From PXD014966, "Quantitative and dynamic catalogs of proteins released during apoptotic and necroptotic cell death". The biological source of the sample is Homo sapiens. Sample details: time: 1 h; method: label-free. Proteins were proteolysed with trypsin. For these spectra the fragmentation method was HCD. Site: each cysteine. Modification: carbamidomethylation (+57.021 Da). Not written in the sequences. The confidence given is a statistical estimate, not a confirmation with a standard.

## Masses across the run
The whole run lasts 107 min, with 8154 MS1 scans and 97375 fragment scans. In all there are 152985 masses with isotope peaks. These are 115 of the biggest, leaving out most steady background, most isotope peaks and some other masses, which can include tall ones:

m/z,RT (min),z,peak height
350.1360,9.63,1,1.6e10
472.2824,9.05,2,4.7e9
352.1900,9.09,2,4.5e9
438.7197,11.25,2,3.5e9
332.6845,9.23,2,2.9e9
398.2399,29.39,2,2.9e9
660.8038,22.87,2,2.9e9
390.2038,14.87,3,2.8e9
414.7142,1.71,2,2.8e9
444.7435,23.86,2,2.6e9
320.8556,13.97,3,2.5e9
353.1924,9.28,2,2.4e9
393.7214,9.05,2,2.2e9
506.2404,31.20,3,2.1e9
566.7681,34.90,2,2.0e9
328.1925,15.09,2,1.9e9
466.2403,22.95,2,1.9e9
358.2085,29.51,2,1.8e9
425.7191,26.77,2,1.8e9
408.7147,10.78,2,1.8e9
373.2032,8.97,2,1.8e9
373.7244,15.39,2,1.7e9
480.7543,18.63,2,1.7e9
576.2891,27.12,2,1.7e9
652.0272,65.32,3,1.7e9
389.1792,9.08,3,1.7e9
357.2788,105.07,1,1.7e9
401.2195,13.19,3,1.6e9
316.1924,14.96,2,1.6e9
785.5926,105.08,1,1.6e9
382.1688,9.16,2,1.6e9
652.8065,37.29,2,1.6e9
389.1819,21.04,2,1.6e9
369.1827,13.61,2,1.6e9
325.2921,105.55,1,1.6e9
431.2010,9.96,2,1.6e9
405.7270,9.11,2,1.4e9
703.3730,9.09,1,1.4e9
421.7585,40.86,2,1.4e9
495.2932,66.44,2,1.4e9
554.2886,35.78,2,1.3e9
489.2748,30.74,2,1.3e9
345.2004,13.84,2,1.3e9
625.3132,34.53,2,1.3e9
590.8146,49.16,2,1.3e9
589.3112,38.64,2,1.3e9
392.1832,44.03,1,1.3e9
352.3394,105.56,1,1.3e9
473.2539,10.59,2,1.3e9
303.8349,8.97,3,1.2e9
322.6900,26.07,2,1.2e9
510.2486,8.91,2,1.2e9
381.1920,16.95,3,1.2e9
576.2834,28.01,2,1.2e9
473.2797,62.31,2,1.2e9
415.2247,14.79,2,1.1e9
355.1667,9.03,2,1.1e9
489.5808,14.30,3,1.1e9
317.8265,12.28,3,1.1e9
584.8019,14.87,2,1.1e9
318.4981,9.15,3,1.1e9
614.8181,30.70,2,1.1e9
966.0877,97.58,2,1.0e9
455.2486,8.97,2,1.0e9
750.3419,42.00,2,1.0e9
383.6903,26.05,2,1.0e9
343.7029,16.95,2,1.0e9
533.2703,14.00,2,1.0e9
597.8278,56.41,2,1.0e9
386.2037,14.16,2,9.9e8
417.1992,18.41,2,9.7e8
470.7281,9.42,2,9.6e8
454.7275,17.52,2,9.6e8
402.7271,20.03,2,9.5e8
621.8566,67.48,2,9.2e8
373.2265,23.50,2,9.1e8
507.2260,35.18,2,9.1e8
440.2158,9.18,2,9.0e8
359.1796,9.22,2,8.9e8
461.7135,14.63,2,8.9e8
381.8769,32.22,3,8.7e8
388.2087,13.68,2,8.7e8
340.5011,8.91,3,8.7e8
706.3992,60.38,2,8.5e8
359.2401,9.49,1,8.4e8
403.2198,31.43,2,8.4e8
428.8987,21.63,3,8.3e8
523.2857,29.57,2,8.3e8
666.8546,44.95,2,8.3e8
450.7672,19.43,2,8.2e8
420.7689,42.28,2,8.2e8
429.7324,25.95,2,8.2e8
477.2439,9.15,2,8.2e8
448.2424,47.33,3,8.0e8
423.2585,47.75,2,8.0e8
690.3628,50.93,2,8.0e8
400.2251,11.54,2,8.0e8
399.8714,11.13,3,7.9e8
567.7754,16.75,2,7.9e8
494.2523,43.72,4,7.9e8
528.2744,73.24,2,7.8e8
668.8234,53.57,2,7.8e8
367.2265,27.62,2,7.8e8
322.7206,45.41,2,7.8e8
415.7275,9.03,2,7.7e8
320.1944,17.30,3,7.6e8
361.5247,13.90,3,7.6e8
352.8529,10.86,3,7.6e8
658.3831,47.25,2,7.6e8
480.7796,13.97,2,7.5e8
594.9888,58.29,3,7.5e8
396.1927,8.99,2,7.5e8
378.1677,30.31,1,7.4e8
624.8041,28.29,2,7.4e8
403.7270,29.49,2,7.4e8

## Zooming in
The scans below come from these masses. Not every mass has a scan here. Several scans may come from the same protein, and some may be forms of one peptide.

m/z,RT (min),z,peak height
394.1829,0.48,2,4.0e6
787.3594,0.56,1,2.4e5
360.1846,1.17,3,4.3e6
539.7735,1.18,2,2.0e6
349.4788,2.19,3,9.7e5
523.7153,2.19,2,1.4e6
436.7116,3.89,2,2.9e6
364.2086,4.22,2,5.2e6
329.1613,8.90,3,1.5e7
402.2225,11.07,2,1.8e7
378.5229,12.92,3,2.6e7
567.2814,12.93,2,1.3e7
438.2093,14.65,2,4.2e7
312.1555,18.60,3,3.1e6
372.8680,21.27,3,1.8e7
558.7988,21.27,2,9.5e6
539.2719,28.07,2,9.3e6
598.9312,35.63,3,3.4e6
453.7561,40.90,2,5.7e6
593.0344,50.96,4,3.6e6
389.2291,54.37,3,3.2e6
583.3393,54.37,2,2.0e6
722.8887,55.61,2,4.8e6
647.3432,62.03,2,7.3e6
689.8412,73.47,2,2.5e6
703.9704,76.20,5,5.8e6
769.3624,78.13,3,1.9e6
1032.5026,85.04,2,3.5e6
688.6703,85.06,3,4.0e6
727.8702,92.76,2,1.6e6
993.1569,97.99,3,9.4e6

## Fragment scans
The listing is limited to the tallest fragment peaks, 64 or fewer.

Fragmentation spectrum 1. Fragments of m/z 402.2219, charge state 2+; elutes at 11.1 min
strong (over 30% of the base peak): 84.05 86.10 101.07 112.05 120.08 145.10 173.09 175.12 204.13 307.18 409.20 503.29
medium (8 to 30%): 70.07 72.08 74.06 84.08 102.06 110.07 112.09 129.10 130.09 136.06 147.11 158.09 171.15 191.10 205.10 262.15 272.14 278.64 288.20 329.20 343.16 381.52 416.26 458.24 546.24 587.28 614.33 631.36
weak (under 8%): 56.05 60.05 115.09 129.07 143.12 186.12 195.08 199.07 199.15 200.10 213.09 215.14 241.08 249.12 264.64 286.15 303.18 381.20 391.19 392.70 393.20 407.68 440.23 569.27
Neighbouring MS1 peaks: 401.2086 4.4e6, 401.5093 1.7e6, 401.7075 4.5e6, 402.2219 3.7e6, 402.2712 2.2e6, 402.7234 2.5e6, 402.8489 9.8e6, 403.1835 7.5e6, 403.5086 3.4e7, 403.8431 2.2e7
Proposed sequence: TAQSGALR, 99%
From: Alpha-taxilin (TXLNA, P40222)
Fragment ions: 60.05 = imm S, 74.06 = a1, 84.05 = imm Q-NH3, 86.10 = imm L/I, 101.07 = imm Q, 112.09 = imm R-NH3, 145.10 = a2, 158.09 = y1-NH3, 173.09 = b2, 175.12 = y1, 288.20 = y2, 307.18 = y6-H2O++, 416.26 = y4, 503.29 = y5, 614.33 = y6-NH3, 631.36 = y6

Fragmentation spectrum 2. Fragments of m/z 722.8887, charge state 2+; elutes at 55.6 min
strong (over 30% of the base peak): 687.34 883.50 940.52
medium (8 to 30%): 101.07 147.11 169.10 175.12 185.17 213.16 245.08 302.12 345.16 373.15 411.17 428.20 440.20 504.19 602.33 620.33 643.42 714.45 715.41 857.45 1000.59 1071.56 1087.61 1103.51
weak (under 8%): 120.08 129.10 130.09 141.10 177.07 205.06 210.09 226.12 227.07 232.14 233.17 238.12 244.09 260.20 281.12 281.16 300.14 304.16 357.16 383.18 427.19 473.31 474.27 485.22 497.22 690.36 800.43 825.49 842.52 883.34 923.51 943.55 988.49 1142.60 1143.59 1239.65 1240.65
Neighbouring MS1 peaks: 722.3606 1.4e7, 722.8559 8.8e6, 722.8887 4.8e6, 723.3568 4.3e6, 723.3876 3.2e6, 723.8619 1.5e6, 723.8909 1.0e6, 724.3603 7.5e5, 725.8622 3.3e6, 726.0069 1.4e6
Proposed sequence: EDLSGTQAGLNVIK, 99%
From: Cilia- and flagella-associated protein 298 (CFAP298, P57076)
Fragment ions: 101.07 = imm Q, 129.10 = y1-H2O, 130.09 = y1-NH3, 147.11 = y1, 227.07 = b2-H2O, 245.08 = b2, 260.20 = y2, 427.19 = b4-H2O, 473.31 = y4, 643.42 = y6, 714.45 = y7, 825.49 = y8-NH3, 1000.59 = y10, 1087.61 = y11

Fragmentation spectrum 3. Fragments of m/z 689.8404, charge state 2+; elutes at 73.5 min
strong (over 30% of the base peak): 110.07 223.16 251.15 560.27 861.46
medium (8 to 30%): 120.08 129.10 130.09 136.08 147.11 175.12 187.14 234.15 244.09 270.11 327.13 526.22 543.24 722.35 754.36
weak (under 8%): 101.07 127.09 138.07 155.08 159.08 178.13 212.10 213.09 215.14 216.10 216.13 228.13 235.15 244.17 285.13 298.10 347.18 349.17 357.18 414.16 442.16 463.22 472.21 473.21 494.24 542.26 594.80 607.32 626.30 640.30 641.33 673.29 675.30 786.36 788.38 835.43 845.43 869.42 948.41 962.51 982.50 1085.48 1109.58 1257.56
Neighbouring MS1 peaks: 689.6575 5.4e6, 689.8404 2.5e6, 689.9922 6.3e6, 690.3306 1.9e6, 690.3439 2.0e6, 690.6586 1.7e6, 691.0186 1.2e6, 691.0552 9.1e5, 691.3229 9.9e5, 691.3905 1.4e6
Proposed sequence: GPDFTPSFANLGR, 65%
From: Eukaryotic translation initiation factor 4 gamma 1 (EIF4G1, Q04637), if the peptide is right
Fragment ions: 120.08 = imm F, 127.09 = a2, 155.08 = b2, 175.12 = y1, 270.11 = b3, 861.46 = y8, 962.51 = y9, 1109.58 = y10

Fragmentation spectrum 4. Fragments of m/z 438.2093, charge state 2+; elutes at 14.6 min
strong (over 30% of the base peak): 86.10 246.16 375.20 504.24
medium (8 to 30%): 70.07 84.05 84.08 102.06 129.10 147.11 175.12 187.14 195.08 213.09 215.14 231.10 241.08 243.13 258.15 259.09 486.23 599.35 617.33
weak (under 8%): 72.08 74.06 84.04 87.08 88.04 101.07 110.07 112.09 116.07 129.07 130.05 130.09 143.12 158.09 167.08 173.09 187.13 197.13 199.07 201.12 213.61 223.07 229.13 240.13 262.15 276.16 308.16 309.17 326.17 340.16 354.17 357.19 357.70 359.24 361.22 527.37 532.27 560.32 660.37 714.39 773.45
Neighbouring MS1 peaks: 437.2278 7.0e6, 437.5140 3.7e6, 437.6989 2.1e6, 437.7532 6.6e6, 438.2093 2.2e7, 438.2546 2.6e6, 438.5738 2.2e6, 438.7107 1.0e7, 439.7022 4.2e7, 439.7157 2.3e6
Proposed sequence: EELEEAR, 98%
From: Eukaryotic translation initiation factor 4 gamma 1 (EIF4G1, Q04637) (or a close relative)
Fragment ions: 84.05 = imm E-H2O, 86.10 = imm L/I, 102.06 = a1, 112.09 = imm R-NH3, 158.09 = y1-NH3, 175.12 = y1, 215.14 = int EL-CO, 229.13 = y2-NH3, 231.10 = a2, 241.08 = b2-H2O, 243.13 = int EL, 246.16 = y2, 259.09 = b2, 309.17 = y5++, 354.17 = b3-H2O, 357.19 = y3-H2O, 375.20 = y3, 486.23 = y4-H2O, 504.24 = y4, 617.33 = y5

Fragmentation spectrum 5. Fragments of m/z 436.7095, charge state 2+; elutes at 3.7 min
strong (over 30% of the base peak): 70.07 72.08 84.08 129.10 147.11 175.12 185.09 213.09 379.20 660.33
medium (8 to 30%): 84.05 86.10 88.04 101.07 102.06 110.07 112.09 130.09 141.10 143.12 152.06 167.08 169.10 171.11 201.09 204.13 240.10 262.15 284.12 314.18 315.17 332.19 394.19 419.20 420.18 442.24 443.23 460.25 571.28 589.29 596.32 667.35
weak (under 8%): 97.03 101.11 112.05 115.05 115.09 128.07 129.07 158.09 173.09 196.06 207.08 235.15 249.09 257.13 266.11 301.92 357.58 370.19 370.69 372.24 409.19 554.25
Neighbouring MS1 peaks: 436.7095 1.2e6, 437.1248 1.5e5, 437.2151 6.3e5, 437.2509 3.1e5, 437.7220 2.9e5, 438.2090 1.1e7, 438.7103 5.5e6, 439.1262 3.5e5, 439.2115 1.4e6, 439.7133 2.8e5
Proposed sequence: DPAEQQGK, 99%
From: Eukaryotic translation initiation factor 4 gamma 1 (EIF4G1, Q04637)
Fragment ions: 70.07 = imm P, 84.05 = imm E-H2O, 84.08 = imm K-NH3, 88.04 = a1, 101.07 = imm Q, 101.11 = imm K, 102.06 = imm E, 129.10 = y1-H2O, 130.09 = y1-NH3, 141.10 = int PA-CO, 147.11 = y1, 169.10 = int PA, 173.09 = int AE-CO, 185.09 = a2, 201.09 = int AE, 204.13 = y2, 213.09 = b2, 257.13 = int QQ, 266.11 = b3-H2O, 284.12 = b3, 314.18 = y3-H2O, 315.17 = y3-NH3, 332.19 = y3, 370.19 = y7-H2O++, 379.20 = y7++, 442.24 = y4-H2O, 443.23 = y4-NH3, 460.25 = y4, 571.28 = y5-H2O, 589.29 = y5, 660.33 = y6

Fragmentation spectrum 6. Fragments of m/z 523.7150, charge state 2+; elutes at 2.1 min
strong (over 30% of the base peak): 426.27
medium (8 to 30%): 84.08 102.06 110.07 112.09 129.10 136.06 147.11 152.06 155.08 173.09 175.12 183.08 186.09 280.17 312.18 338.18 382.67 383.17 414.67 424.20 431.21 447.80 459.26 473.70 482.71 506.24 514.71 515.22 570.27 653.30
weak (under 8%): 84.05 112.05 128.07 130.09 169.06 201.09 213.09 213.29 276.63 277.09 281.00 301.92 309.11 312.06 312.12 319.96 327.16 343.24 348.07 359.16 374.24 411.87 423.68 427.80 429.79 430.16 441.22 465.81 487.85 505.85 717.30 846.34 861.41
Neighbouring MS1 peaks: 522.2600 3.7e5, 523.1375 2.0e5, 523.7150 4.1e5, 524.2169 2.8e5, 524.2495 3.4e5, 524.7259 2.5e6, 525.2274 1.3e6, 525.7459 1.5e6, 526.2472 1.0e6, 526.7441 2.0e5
Proposed sequence: EAEM[Oxidation]EEHR, 99%
From: Eukaryotic translation initiation factor 4 gamma 1 (EIF4G1, Q04637)
Fragment ions: 84.05 = imm E-H2O, 102.06 = a1, 110.07 = imm H, 112.09 = imm R-NH3, 173.09 = a2, 175.12 = y1, 183.08 = b2-H2O, 201.09 = b2, 276.63 = y4-H2O++, 312.12 = b3-H2O, 312.18 = y2, 327.16 = y5-CH4SO++, 359.16 = y5++, 414.67 = y6-H2O++, 423.68 = y6++, 424.20 = y3-NH3, 441.22 = y3, 514.71 = precursor-H2O++, 570.27 = y4, 653.30 = y5-CH4SO, 717.30 = y5, 846.34 = y6

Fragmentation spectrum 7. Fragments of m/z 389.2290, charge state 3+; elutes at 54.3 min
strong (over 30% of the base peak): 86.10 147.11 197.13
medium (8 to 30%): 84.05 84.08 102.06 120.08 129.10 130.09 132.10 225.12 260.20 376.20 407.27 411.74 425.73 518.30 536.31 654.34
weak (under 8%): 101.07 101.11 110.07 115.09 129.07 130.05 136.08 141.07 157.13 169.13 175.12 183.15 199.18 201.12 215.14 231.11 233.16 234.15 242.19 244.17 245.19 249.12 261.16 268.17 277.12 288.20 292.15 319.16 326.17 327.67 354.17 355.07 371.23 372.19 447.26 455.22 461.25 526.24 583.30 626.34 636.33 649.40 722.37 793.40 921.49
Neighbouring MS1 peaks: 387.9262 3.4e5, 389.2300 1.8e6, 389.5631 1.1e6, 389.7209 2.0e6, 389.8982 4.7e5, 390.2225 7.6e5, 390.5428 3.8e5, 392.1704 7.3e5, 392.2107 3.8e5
Proposed sequence: KPGYHAPVALL, 99%
From: Splicing factor 3B subunit 1 (SF3B1, O75533)
Fragment ions: 84.08 = imm K-NH3, 86.10 = imm L/I, 101.11 = a1, 110.07 = imm H, 132.10 = y1, 136.08 = imm Y, 245.19 = y2, 268.17 = int APV, 292.15 = b5++, 319.16 = b6-NH3++, 327.67 = b6++, 376.20 = b7++, 425.73 = b8++, 461.25 = b9++, 526.24 = int PGYHA, 583.30 = b5, 626.34 = a6, 636.33 = b6-H2O, 654.34 = b6, 921.49 = b9

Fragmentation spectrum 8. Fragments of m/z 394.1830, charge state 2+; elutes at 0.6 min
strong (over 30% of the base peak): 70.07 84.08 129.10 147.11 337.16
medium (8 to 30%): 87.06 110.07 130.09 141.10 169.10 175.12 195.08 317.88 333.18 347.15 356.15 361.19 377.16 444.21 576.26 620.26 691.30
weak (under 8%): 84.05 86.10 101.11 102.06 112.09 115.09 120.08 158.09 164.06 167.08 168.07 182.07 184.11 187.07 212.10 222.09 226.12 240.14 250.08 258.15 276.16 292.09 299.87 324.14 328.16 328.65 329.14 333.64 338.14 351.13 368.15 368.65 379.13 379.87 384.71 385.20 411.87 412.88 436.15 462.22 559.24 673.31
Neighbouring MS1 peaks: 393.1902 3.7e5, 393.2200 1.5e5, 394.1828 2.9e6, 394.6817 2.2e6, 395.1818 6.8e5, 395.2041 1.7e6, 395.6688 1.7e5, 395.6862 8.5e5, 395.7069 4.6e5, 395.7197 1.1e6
Proposed sequence: NPNEGEK, 99%
From: DnaJ homolog subfamily A member 1 (DNAJA1, P31689)
Fragment ions: 70.07 = imm P, 84.05 = imm E-H2O, 84.08 = imm K-NH3, 87.06 = a1, 101.11 = imm K, 102.06 = imm E, 129.10 = y1-H2O, 130.09 = y1-NH3, 147.11 = y1, 184.11 = a2, 187.07 = int EG, 195.08 = b2-NH3, 212.10 = b2, 258.15 = y2-H2O, 276.16 = y2, 328.16 = y6-H2O++, 328.65 = y6-NH3++, 333.18 = y3, 337.16 = y6++, 444.21 = y4-H2O, 462.22 = y4, 559.24 = y5-NH3, 576.26 = y5, 673.31 = y6

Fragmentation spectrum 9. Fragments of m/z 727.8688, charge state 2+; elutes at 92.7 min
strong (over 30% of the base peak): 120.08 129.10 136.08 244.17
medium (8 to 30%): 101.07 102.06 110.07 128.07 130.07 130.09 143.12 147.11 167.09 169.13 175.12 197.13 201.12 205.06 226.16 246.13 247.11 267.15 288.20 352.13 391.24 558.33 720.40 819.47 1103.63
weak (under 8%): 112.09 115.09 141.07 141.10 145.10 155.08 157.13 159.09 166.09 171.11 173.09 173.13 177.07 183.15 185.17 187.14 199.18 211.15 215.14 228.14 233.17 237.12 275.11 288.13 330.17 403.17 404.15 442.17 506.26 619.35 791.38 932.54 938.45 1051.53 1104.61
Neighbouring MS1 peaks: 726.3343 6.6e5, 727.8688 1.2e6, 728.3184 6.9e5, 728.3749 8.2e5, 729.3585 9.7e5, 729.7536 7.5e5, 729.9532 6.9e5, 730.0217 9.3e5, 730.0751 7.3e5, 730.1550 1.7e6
Proposed sequence: M[Oxidation]GFGNLVTLDFPK, 99%
From: Serine/threonine-protein kinase TAO3 (TAOK3, Q9H2K8)
Fragment ions: 120.08 = imm F, 129.10 = y1-H2O, 130.09 = y1-NH3, 141.07 = b2-CH4SO, 147.11 = y1, 173.13 = int VT-CO, 177.07 = a2, 187.14 = int TL-CO, 197.13 = int TL-H2O, 201.12 = int VT, 205.06 = b2, 215.14 = int TL, 226.16 = y2-H2O, 228.14 = int NL, 244.17 = y2, 288.13 = b3-CH4SO, 352.13 = b3, 391.24 = y3, 506.26 = y4, 619.35 = y5, 720.40 = y6, 819.47 = y7, 932.54 = y8, 1103.63 = y10

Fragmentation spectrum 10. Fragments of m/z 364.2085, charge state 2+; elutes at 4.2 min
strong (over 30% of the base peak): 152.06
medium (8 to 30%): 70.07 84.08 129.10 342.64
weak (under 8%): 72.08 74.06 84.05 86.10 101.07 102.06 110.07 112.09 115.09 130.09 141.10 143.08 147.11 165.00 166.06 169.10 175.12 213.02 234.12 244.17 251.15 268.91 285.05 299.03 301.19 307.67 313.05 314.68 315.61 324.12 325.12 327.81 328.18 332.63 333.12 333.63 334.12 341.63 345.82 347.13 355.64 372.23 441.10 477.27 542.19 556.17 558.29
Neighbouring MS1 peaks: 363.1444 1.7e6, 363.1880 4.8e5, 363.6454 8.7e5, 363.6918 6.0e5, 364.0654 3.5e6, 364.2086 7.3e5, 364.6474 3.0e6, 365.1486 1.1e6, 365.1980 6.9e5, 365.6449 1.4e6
Proposed sequence: LHAATSK, 90%
From: V-type proton ATPase subunit C 1 (ATP6V1C1, P21283)
Fragment ions: 74.06 = imm T, 84.08 = imm K-NH3, 86.10 = imm L/I, 110.07 = imm H, 129.10 = y1-H2O, 130.09 = y1-NH3, 147.11 = y1, 251.15 = b2, 307.67 = y6++, 477.27 = y5

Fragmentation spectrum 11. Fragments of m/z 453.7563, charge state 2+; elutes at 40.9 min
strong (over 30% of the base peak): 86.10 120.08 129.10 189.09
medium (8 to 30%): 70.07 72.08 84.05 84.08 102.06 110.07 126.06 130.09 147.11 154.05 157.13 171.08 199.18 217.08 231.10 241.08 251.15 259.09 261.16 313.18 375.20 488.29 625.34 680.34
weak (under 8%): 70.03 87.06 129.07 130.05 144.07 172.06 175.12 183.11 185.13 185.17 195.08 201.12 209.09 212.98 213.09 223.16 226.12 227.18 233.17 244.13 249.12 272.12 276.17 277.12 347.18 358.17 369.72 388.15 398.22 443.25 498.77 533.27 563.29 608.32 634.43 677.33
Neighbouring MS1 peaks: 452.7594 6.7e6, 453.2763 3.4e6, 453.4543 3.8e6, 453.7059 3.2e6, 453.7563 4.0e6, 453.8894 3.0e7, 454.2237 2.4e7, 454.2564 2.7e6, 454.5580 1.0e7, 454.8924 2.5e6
Proposed sequence: ILFQETR, 90%
From: Serine/threonine-protein kinase TAO3 (TAOK3, Q9H2K8)
Fragment ions: 84.05 = imm E-H2O, 86.10 = imm L/I, 102.06 = imm E, 120.08 = imm F, 175.12 = y1, 199.18 = a2, 227.18 = b2, 276.17 = y2, 533.27 = y4, 680.34 = y5

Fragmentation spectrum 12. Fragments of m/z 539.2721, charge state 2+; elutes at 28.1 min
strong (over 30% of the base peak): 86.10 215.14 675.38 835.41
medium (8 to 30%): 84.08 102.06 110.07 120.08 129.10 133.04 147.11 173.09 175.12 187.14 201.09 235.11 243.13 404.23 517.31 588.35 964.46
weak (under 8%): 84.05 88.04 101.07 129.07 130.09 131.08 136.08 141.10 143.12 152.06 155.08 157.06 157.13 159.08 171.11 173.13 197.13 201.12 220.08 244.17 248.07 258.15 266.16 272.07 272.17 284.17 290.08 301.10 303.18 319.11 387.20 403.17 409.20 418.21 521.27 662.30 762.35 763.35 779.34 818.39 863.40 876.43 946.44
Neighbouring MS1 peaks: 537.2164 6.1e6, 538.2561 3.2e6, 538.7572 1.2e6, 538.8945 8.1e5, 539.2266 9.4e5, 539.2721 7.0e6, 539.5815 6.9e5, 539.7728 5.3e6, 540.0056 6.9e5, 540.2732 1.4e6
Proposed sequence: LECSALTQR, 99%
From: Ras-related C3 botulinum toxin substrate 1 (RAC1, P63000) (or a close relative)
Fragment ions: 84.05 = imm E-H2O, 86.10 = imm L/I, 101.07 = imm Q, 102.06 = imm E, 131.08 = int SA-CO, 133.04 = imm C(cam), 159.08 = int SA, 175.12 = y1, 215.14 = a2, 220.08 = int CS-CO, 243.13 = b2, 248.07 = int CS, 272.07 = int EC-H2O, 290.08 = int EC, 301.10 = int CSA-H2O, 303.18 = y2, 319.11 = int CSA, 387.20 = y3-NH3, 403.17 = b3, 404.23 = y3, 409.20 = y7-H2O++, 418.21 = y7++, 517.31 = y4, 588.35 = y5, 675.38 = y6, 818.39 = y7-NH3, 835.41 = y7, 946.44 = y8-H2O, 964.46 = y8

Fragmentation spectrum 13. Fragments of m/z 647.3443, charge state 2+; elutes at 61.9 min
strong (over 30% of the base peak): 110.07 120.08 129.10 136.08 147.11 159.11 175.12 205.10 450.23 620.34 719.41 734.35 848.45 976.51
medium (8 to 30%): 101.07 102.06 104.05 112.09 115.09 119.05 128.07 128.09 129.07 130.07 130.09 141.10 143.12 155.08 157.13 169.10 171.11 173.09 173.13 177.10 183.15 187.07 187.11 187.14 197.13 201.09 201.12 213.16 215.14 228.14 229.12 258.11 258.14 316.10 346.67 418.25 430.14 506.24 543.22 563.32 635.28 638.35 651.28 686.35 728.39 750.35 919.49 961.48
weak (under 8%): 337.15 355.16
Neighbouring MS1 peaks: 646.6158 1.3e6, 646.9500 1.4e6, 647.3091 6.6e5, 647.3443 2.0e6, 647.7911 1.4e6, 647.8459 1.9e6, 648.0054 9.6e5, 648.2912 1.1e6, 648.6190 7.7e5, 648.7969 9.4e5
Proposed sequence: FGLGAEVGISTSR, 99%
From: Delta-1-pyrroline-5-carboxylate synthase (ALDH18A1, P54886)
Fragment ions: 101.07 = int GA-CO, 102.06 = imm E, 112.09 = imm R-NH3, 120.08 = imm F, 129.07 = int GA, 143.12 = int GL-CO, 171.11 = int GL, 173.09 = int AE-CO, 173.13 = int IS-CO, 175.12 = y1, 177.10 = a2, 201.09 = int AE, 201.12 = int IS, 205.10 = b2, 228.14 = int GLG, 229.12 = int EV, 258.11 = int GAE, 258.14 = int GIS, 450.23 = y4, 563.32 = y5, 620.34 = y6, 719.41 = y7, 848.45 = y8, 919.49 = y9, 976.51 = y10
Probable second peptide in the scan: EGM[Oxidation]NIVEAMER (2+), giving 187.07 = b2, 506.24 = y4, 635.28 = y5, 734.35 = y6, 961.48 = y8

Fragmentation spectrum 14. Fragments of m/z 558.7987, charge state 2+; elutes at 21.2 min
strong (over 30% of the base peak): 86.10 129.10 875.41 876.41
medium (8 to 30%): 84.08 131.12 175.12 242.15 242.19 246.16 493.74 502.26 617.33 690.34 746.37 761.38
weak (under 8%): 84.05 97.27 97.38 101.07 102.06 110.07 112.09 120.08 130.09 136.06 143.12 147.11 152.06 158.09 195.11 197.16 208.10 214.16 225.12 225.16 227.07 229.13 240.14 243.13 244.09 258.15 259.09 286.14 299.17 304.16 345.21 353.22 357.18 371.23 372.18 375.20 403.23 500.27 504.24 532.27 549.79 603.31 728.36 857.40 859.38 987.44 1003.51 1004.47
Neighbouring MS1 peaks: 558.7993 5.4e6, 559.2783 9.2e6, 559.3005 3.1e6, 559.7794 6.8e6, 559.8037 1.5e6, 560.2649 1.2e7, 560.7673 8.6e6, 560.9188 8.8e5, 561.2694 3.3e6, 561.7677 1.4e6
Against scan 4, this peptide measures about 241.18 Da heavier. The peaks in common include scan 4's y1, y2, y3, y4 and y5. Moved by the same mass: scan 4's b2 to 500.27 (b4 here).
Proposed sequence: LKEELEEAR, 99%
From: Eukaryotic translation initiation factor 4 gamma 1 (EIF4G1, Q04637)
Fragment ions: 84.05 = imm E-H2O, 84.08 = imm K-NH3, 86.10 = imm L/I, 102.06 = imm E, 112.09 = imm R-NH3, 158.09 = y1-NH3, 175.12 = y1, 225.12 = int EL-H2O, 225.16 = b2-NH3, 229.13 = y2-NH3, 240.14 = int KE-H2O, 242.19 = b2, 243.13 = int EL, 246.16 = y2, 258.15 = int KE, 259.09 = int EE, 353.22 = b3-H2O, 371.23 = b3, 375.20 = y3, 500.27 = b4, 502.26 = y8++, 504.24 = y4, 549.79 = precursor-H2O++, 617.33 = y5, 728.36 = y6-H2O, 746.37 = y6, 857.40 = y7-H2O, 875.41 = y7, 876.41 = y7 M+1, 1003.51 = y8

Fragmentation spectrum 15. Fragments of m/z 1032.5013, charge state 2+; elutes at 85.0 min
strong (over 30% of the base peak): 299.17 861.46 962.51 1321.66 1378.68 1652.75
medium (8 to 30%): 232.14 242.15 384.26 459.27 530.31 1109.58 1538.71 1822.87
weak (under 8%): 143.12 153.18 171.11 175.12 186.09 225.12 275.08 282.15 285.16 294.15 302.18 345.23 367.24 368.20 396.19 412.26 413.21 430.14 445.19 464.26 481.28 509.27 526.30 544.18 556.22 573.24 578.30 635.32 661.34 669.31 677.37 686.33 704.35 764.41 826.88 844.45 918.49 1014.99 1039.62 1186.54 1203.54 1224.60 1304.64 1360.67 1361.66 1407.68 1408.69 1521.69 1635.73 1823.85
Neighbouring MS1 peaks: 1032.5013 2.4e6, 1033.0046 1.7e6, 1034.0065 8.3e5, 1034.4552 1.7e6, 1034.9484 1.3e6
Proposed sequence: LQGINCGPDFTPSFANLGR, 99%
From: Eukaryotic translation initiation factor 4 gamma 1 (EIF4G1, Q04637)
Fragment ions: 143.12 = int GI-CO, 171.11 = int GI, 175.12 = y1, 186.09 = int QG, 225.12 = b2-NH3, 232.14 = y2, 242.15 = b2, 275.08 = int NC, 282.15 = b3-NH3, 285.16 = int GIN, 299.17 = b3, 345.23 = y3, 384.26 = a4, 412.26 = b4, 430.14 = int CGPD, 445.19 = int GINC, 459.27 = y4, 509.27 = b5-NH3, 526.30 = b5, 530.31 = y5, 661.34 = y12++, 669.31 = b6-NH3, 677.37 = y6, 686.33 = b6, 764.41 = y7, 826.88 = y15++, 861.46 = y8, 962.51 = y9, 1109.58 = y10, 1203.54 = b11, 1224.60 = y11, 1304.64 = y12-NH3, 1321.66 = y12, 1360.67 = y13-H2O, 1361.66 = y13-NH3, 1378.68 = y13, 1521.69 = y14-NH3, 1538.71 = y14, 1635.73 = y15-NH3, 1652.75 = y15, 1822.87 = y17

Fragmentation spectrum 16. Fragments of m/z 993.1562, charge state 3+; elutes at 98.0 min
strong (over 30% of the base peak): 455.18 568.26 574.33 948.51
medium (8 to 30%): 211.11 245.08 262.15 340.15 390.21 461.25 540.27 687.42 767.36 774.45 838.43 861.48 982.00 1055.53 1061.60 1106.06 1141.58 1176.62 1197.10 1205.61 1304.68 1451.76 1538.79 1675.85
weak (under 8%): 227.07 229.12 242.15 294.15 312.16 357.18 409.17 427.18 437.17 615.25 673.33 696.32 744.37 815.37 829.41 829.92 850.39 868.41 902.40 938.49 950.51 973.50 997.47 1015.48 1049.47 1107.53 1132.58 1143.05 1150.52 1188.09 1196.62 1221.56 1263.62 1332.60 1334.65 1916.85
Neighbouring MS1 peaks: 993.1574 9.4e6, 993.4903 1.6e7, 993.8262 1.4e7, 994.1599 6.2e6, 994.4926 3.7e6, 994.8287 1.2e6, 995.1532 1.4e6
Proposed sequence: [Gln->pyro-Glu]-QVEDLQATFSSIHSFQDLSSSILAQSR, 99%
From: Perilipin-3 (PLIN3, O60664)
Fragment ions: 211.11 = b2, 227.07 = int ED-H2O, 229.12 = int VE, 242.15 = int LQ, 245.08 = int ED, 262.15 = y2, 312.16 = a3, 340.15 = b3, 357.18 = int DLQ, 390.21 = y3, 427.18 = a4, 437.17 = b4-H2O, 455.18 = b4, 461.25 = y4, 540.27 = a5, 568.26 = b5, 574.33 = y5, 687.42 = y6, 696.32 = b6, 767.36 = b7, 774.45 = y7, 829.41 = y15-H2O++, 829.92 = y15-NH3++, 838.43 = y15++, 850.39 = b8-H2O, 861.48 = y8, 868.41 = b8, 938.49 = y17++, 948.51 = y9, 982.00 = y18++, 997.47 = b9-H2O, 1015.48 = b9, 1055.53 = y19++, 1061.60 = y10, 1106.06 = y20++, 1132.58 = y21-H2O++, 1141.58 = y21++, 1176.62 = y11, 1197.10 = y22-NH3++, 1205.61 = y22++, 1304.68 = y12, 1451.76 = y13, 1538.79 = y14, 1675.85 = y15

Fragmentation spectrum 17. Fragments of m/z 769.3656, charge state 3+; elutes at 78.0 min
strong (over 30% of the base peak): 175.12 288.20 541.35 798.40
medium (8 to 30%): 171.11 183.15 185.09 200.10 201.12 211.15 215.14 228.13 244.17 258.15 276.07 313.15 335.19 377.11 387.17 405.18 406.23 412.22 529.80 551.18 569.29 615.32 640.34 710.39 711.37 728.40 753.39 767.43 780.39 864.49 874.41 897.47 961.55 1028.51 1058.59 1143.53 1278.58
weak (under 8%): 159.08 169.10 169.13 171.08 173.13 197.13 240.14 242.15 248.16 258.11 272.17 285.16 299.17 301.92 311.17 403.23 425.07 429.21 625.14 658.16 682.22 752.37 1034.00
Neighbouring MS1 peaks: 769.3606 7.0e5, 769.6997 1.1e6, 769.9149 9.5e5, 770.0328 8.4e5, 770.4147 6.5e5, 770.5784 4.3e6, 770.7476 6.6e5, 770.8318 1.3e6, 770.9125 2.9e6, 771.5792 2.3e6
Proposed sequence: VASM[Oxidation]PLISSTCDMVSAAYASTK, 99%
From: Perilipin-3 (PLIN3, O60664)
Fragment ions: 159.08 = int AS, 171.11 = b2, 173.13 = int IS-CO, 183.15 = int PL-CO, 201.12 = int IS, 211.15 = int PL, 240.14 = b3-H2O, 248.16 = y2, 258.15 = b3, 276.07 = int CD, 335.19 = y3, 377.11 = int TCD, 387.17 = b4-H2O, 405.18 = b4, 406.23 = y4, 569.29 = y5, 615.32 = b6, 640.34 = y6, 710.39 = b7-H2O, 711.37 = y7, 728.40 = b7, 780.39 = y8-H2O, 798.40 = y8, 897.47 = y9, 1028.51 = y10, 1143.53 = y11, 1278.58 = b12

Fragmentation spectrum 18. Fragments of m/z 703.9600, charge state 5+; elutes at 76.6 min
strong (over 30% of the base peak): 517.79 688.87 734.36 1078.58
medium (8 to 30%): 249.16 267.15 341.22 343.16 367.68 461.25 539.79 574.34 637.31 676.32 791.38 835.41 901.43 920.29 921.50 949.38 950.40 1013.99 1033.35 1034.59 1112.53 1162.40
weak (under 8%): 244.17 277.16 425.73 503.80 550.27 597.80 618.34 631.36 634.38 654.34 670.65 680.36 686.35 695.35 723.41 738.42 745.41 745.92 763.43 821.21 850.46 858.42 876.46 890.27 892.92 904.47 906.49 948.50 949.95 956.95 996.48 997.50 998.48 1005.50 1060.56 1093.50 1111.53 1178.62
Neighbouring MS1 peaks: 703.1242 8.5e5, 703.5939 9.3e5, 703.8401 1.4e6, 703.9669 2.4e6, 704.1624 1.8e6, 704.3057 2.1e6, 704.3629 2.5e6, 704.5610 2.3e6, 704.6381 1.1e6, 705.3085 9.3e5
Against scan 7, this peptide measures about 2350.10 Da heavier. Shared peaks include scan 7's b6, b8++, b9 and b9++.
Proposed sequence: KPGYHAPVALLNDIPQSTEQYDPFAEHRPPK, 99%
From: Splicing factor 3B subunit 1 (SF3B1, O75533)
Fragment ions: 244.17 = y2, 249.16 = y4++, 341.22 = y3, 343.16 = int LND, 367.68 = b7-NH3++, 425.73 = b8++, 461.25 = b9++, 517.79 = b10++, 539.79 = y9++, 574.34 = b11++, 631.36 = b12++, 634.38 = y5, 637.31 = b6-NH3, 654.34 = b6, 676.32 = y17+++, 680.36 = b13-NH3++, 688.87 = b13++, 734.36 = b7-NH3, 745.41 = b14++, 745.92 = b14++ M+1, 763.43 = y6, 850.46 = b8, 892.92 = y15-NH3++, 901.43 = y15++, 904.47 = b9-NH3, 921.50 = b9, 956.95 = y16-NH3++, 1013.99 = y17++, 1034.59 = b10, 1060.56 = y9-H2O, 1078.58 = y9

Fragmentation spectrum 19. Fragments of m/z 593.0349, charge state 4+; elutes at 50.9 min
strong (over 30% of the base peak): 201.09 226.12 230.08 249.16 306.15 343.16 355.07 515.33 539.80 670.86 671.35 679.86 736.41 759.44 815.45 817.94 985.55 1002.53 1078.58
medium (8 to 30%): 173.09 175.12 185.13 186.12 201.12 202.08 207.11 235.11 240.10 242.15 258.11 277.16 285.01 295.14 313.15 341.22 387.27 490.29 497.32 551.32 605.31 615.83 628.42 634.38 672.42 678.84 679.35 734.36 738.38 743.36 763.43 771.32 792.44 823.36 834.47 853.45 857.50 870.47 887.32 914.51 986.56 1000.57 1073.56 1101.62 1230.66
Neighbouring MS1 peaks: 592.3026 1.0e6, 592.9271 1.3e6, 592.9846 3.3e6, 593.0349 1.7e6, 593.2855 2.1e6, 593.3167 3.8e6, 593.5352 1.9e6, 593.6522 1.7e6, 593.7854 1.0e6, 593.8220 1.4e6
Against scan 18, the neutral mass is about 1146.65 Da lighter. The peaks in common include that scan's y3, y4++, y5, y6, y9 and y9++.
Proposed sequence: NDIPQSTEQYDPFAEHRPPK, 90%
From: Splicing factor 3B subunit 1 (SF3B1, O75533)
Fragment ions: 202.08 = a2, 230.08 = b2, 249.16 = y4++, 295.14 = int PQS-H2O, 313.15 = int PQS, 341.22 = y3, 343.16 = b3, 497.32 = y4, 539.80 = y9++, 634.38 = y5, 678.84 = y11++, 734.36 = y12-NH3++, 763.43 = y6, 834.47 = y7, 1078.58 = y9

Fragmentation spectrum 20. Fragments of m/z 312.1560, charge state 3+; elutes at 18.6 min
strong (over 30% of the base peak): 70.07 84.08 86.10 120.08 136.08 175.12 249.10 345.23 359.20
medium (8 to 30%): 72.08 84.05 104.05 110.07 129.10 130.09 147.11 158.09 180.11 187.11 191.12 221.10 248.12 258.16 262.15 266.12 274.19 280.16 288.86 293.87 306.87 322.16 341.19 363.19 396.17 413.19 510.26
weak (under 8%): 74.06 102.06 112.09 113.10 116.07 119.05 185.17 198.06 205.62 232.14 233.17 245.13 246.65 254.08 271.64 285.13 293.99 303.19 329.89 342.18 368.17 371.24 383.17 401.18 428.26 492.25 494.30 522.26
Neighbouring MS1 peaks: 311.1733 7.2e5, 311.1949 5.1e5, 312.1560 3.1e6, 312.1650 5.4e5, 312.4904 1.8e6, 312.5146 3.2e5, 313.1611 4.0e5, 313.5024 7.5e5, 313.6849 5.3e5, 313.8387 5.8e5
Proposed sequence: QHFYPSR, 99%
From: Eukaryotic translation initiation factor 4 gamma 1 (EIF4G1, Q04637)
Fragment ions: 70.07 = imm P, 84.05 = imm Q-NH3, 110.07 = imm H, 112.09 = imm R-NH3, 120.08 = imm F, 136.08 = imm Y, 158.09 = y1-NH3, 175.12 = y1, 180.11 = y3++, 245.13 = y2-NH3, 248.12 = b2-H2O, 249.10 = b2-NH3, 262.15 = y2, 266.12 = b2, 285.13 = int HF, 341.19 = y3-H2O, 342.18 = y3-NH3, 359.20 = y3, 396.17 = b3-NH3, 413.19 = b3, 522.26 = y4

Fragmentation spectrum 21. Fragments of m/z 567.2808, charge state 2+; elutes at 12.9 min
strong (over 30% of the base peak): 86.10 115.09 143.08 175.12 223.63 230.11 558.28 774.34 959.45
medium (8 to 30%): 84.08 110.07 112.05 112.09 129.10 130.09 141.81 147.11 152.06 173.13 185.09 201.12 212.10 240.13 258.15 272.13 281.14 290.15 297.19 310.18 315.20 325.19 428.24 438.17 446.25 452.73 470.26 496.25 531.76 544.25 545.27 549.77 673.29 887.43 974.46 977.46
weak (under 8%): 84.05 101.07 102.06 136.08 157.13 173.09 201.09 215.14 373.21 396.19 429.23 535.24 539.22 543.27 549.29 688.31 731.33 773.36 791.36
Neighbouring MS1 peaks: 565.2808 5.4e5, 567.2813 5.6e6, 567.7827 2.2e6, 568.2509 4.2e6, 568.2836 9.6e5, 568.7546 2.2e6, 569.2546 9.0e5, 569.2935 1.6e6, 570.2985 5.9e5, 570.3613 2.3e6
Proposed sequence: AASLTEDRDR, 99%
From: Eukaryotic translation initiation factor 4 gamma 1 (EIF4G1, Q04637)
Fragment ions: 84.05 = imm E-H2O, 86.10 = imm L/I, 102.06 = imm E, 112.09 = imm R-NH3, 115.09 = a2, 143.08 = b2, 173.13 = int SL-CO, 175.12 = y1, 201.12 = int SL, 212.10 = b3-H2O, 215.14 = int LT, 230.11 = b3, 272.13 = y2-H2O, 290.15 = y2, 325.19 = b4-H2O, 373.21 = int ASLT, 396.19 = y6++, 428.24 = y3-H2O, 429.23 = y3-NH3, 446.25 = y3, 452.73 = y7++, 496.25 = y8++, 531.76 = y9++, 543.27 = y4-H2O, 544.25 = y4-NH3, 558.28 = precursor-H2O++, 673.29 = y5-NH3, 688.31 = b7, 773.36 = y6-H2O, 774.34 = y6-NH3, 791.36 = y6, 959.45 = b9, 974.46 = y8-NH3

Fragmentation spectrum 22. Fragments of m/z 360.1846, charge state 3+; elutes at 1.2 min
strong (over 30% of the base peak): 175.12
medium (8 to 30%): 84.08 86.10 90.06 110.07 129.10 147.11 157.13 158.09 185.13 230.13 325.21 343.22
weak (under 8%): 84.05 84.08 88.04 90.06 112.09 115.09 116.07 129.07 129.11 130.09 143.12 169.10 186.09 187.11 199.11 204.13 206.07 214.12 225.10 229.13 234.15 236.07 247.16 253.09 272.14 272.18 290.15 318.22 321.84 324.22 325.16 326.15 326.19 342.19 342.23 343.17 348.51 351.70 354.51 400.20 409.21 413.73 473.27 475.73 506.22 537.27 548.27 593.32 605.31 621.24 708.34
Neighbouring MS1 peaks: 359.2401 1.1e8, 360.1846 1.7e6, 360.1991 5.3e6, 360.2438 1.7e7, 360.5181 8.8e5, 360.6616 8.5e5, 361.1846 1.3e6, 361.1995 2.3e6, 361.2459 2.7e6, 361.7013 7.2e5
Proposed sequence: DHLRGEHSK, 90%
From: Alpha-taxilin (TXLNA, P40222)
Fragment ions: 84.05 = imm E-H2O, 84.08 = imm K-NH3, 86.10 = imm L/I, 88.04 = a1, 110.07 = imm H, 112.09 = imm R-NH3, 129.10 = y1-H2O, 129.11 = imm R, 130.09 = y1-NH3, 147.11 = y1, 225.10 = a2, 234.15 = y2, 253.09 = b2, 290.15 = b5++, 321.84 = y8+++, 354.51 = precursor-NH3+++, 413.73 = y7++, 708.34 = b6

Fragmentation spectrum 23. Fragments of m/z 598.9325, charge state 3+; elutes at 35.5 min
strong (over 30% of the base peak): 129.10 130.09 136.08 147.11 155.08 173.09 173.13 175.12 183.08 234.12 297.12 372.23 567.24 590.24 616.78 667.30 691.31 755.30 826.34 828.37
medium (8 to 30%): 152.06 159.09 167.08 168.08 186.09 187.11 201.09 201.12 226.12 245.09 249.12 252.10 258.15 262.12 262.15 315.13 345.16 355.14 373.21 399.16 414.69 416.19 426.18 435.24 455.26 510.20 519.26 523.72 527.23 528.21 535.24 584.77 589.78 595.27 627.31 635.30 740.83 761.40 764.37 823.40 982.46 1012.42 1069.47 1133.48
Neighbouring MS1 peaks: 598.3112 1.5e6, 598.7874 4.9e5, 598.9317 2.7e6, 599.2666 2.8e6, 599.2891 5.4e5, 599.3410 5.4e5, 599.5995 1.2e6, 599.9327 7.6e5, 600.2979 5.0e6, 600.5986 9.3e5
Proposed sequence: EANFTVSSMHGDM[Oxidation]PQK, 99%
From: Eukaryotic initiation factor 4A-III (EIF4A3, P38919)
Fragment ions: 129.10 = y1-H2O, 130.09 = y1-NH3, 147.11 = y1, 173.09 = a2, 183.08 = b2-H2O, 201.09 = b2, 258.15 = y2-NH3, 297.12 = b3-H2O, 315.13 = b3, 372.23 = y3, 414.69 = y7++, 455.26 = y4-CH4SO, 519.26 = y4, 523.72 = y9++, 535.24 = y10-CH4SO++, 567.24 = y10++, 584.77 = y11-CH4SO++, 616.78 = y11++, 627.31 = y6-CH4SO, 635.30 = y12-CH4SO++, 667.30 = y12++, 691.31 = y6, 740.83 = y13++, 764.37 = y7-CH4SO, 828.37 = y7, 1133.48 = y10

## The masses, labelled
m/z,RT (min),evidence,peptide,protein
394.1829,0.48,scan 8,NPNEGEK,DNAJA1
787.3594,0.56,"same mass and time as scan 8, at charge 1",NPNEGEK,DNAJA1
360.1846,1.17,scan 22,DHLRGEHSK,TXLNA
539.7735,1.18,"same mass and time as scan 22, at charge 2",DHLRGEHSK,TXLNA
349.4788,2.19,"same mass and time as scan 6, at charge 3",EAEM[Oxidation]EEHR,EIF4G1
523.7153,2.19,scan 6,EAEM[Oxidation]EEHR,EIF4G1
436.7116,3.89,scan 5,DPAEQQGK,EIF4G1
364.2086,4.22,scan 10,LHAATSK,ATP6V1C1
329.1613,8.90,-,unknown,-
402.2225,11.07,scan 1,TAQSGALR,TXLNA
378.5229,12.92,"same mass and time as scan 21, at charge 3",AASLTEDRDR,EIF4G1
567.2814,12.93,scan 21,AASLTEDRDR,EIF4G1
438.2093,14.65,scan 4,EELEEAR,EIF4G1 (or a close relative)
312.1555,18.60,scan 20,QHFYPSR,EIF4G1
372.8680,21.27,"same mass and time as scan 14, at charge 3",LKEELEEAR,EIF4G1
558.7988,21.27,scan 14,LKEELEEAR,EIF4G1
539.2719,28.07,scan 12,LECSALTQR,RAC1 (or a close relative)
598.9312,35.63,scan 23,EANFTVSSMHGDM[Oxidation]PQK,EIF4A3
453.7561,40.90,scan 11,ILFQETR,TAOK3
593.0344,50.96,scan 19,NDIPQSTEQYDPFAEHRPPK,SF3B1
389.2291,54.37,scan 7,KPGYHAPVALL,SF3B1
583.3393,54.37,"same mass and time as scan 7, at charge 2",KPGYHAPVALL,SF3B1
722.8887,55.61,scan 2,EDLSGTQAGLNVIK,CFAP298
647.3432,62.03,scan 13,FGLGAEVGISTSR,ALDH18A1
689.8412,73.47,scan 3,GPDFTPSFANLGR (uncertain),"EIF4G1, if the peptide is right"
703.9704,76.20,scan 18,KPGYHAPVALLNDIPQSTEQYDPFAEHRPPK,SF3B1
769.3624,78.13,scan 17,VASM[Oxidation]PLISSTCDMVSAAYASTK,PLIN3
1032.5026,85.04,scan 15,LQGINCGPDFTPSFANLGR,EIF4G1
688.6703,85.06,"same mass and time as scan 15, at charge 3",LQGINCGPDFTPSFANLGR,EIF4G1
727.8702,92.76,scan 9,M[Oxidation]GFGNLVTLDFPK,TAOK3
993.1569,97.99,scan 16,[Gln->pyro-Glu]-QVEDLQATFSSIHSFQDLSSSILAQSR,PLIN3

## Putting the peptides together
- Scans 1 and 22: 2 peptides of Alpha-taxilin (TXLNA, P40222). These scans cover residues 62-69 and 225-233 of its 546 residues.
- Scans 4, 5, 6, 14, 15, 20 and 21: 7 peptides of Eukaryotic translation initiation factor 4 gamma 1 (EIF4G1, Q04637). These scans cover residues 49-55, 657-675, 880-888, 1008-1015, 1207-1216 and 1568-1575 of its 1599 residues. 1 of the peptides could also come from a close relative. Scan 3 may belong here too.
- Scans 7, 18 and 19: 3 peptides of Splicing factor 3B subunit 1 (SF3B1, O75533). These scans cover residues 81-111 of its 1304 residues.
- Scans 9 and 11: 2 peptides of Serine/threonine-protein kinase TAO3 (TAOK3, Q9H2K8). These scans cover residues 311-317 and 882-894 of its 898 residues.
- Scans 16 and 17: 2 peptides of Perilipin-3 (PLIN3, O60664). These scans cover residues 29-50 and 365-391 of its 434 residues.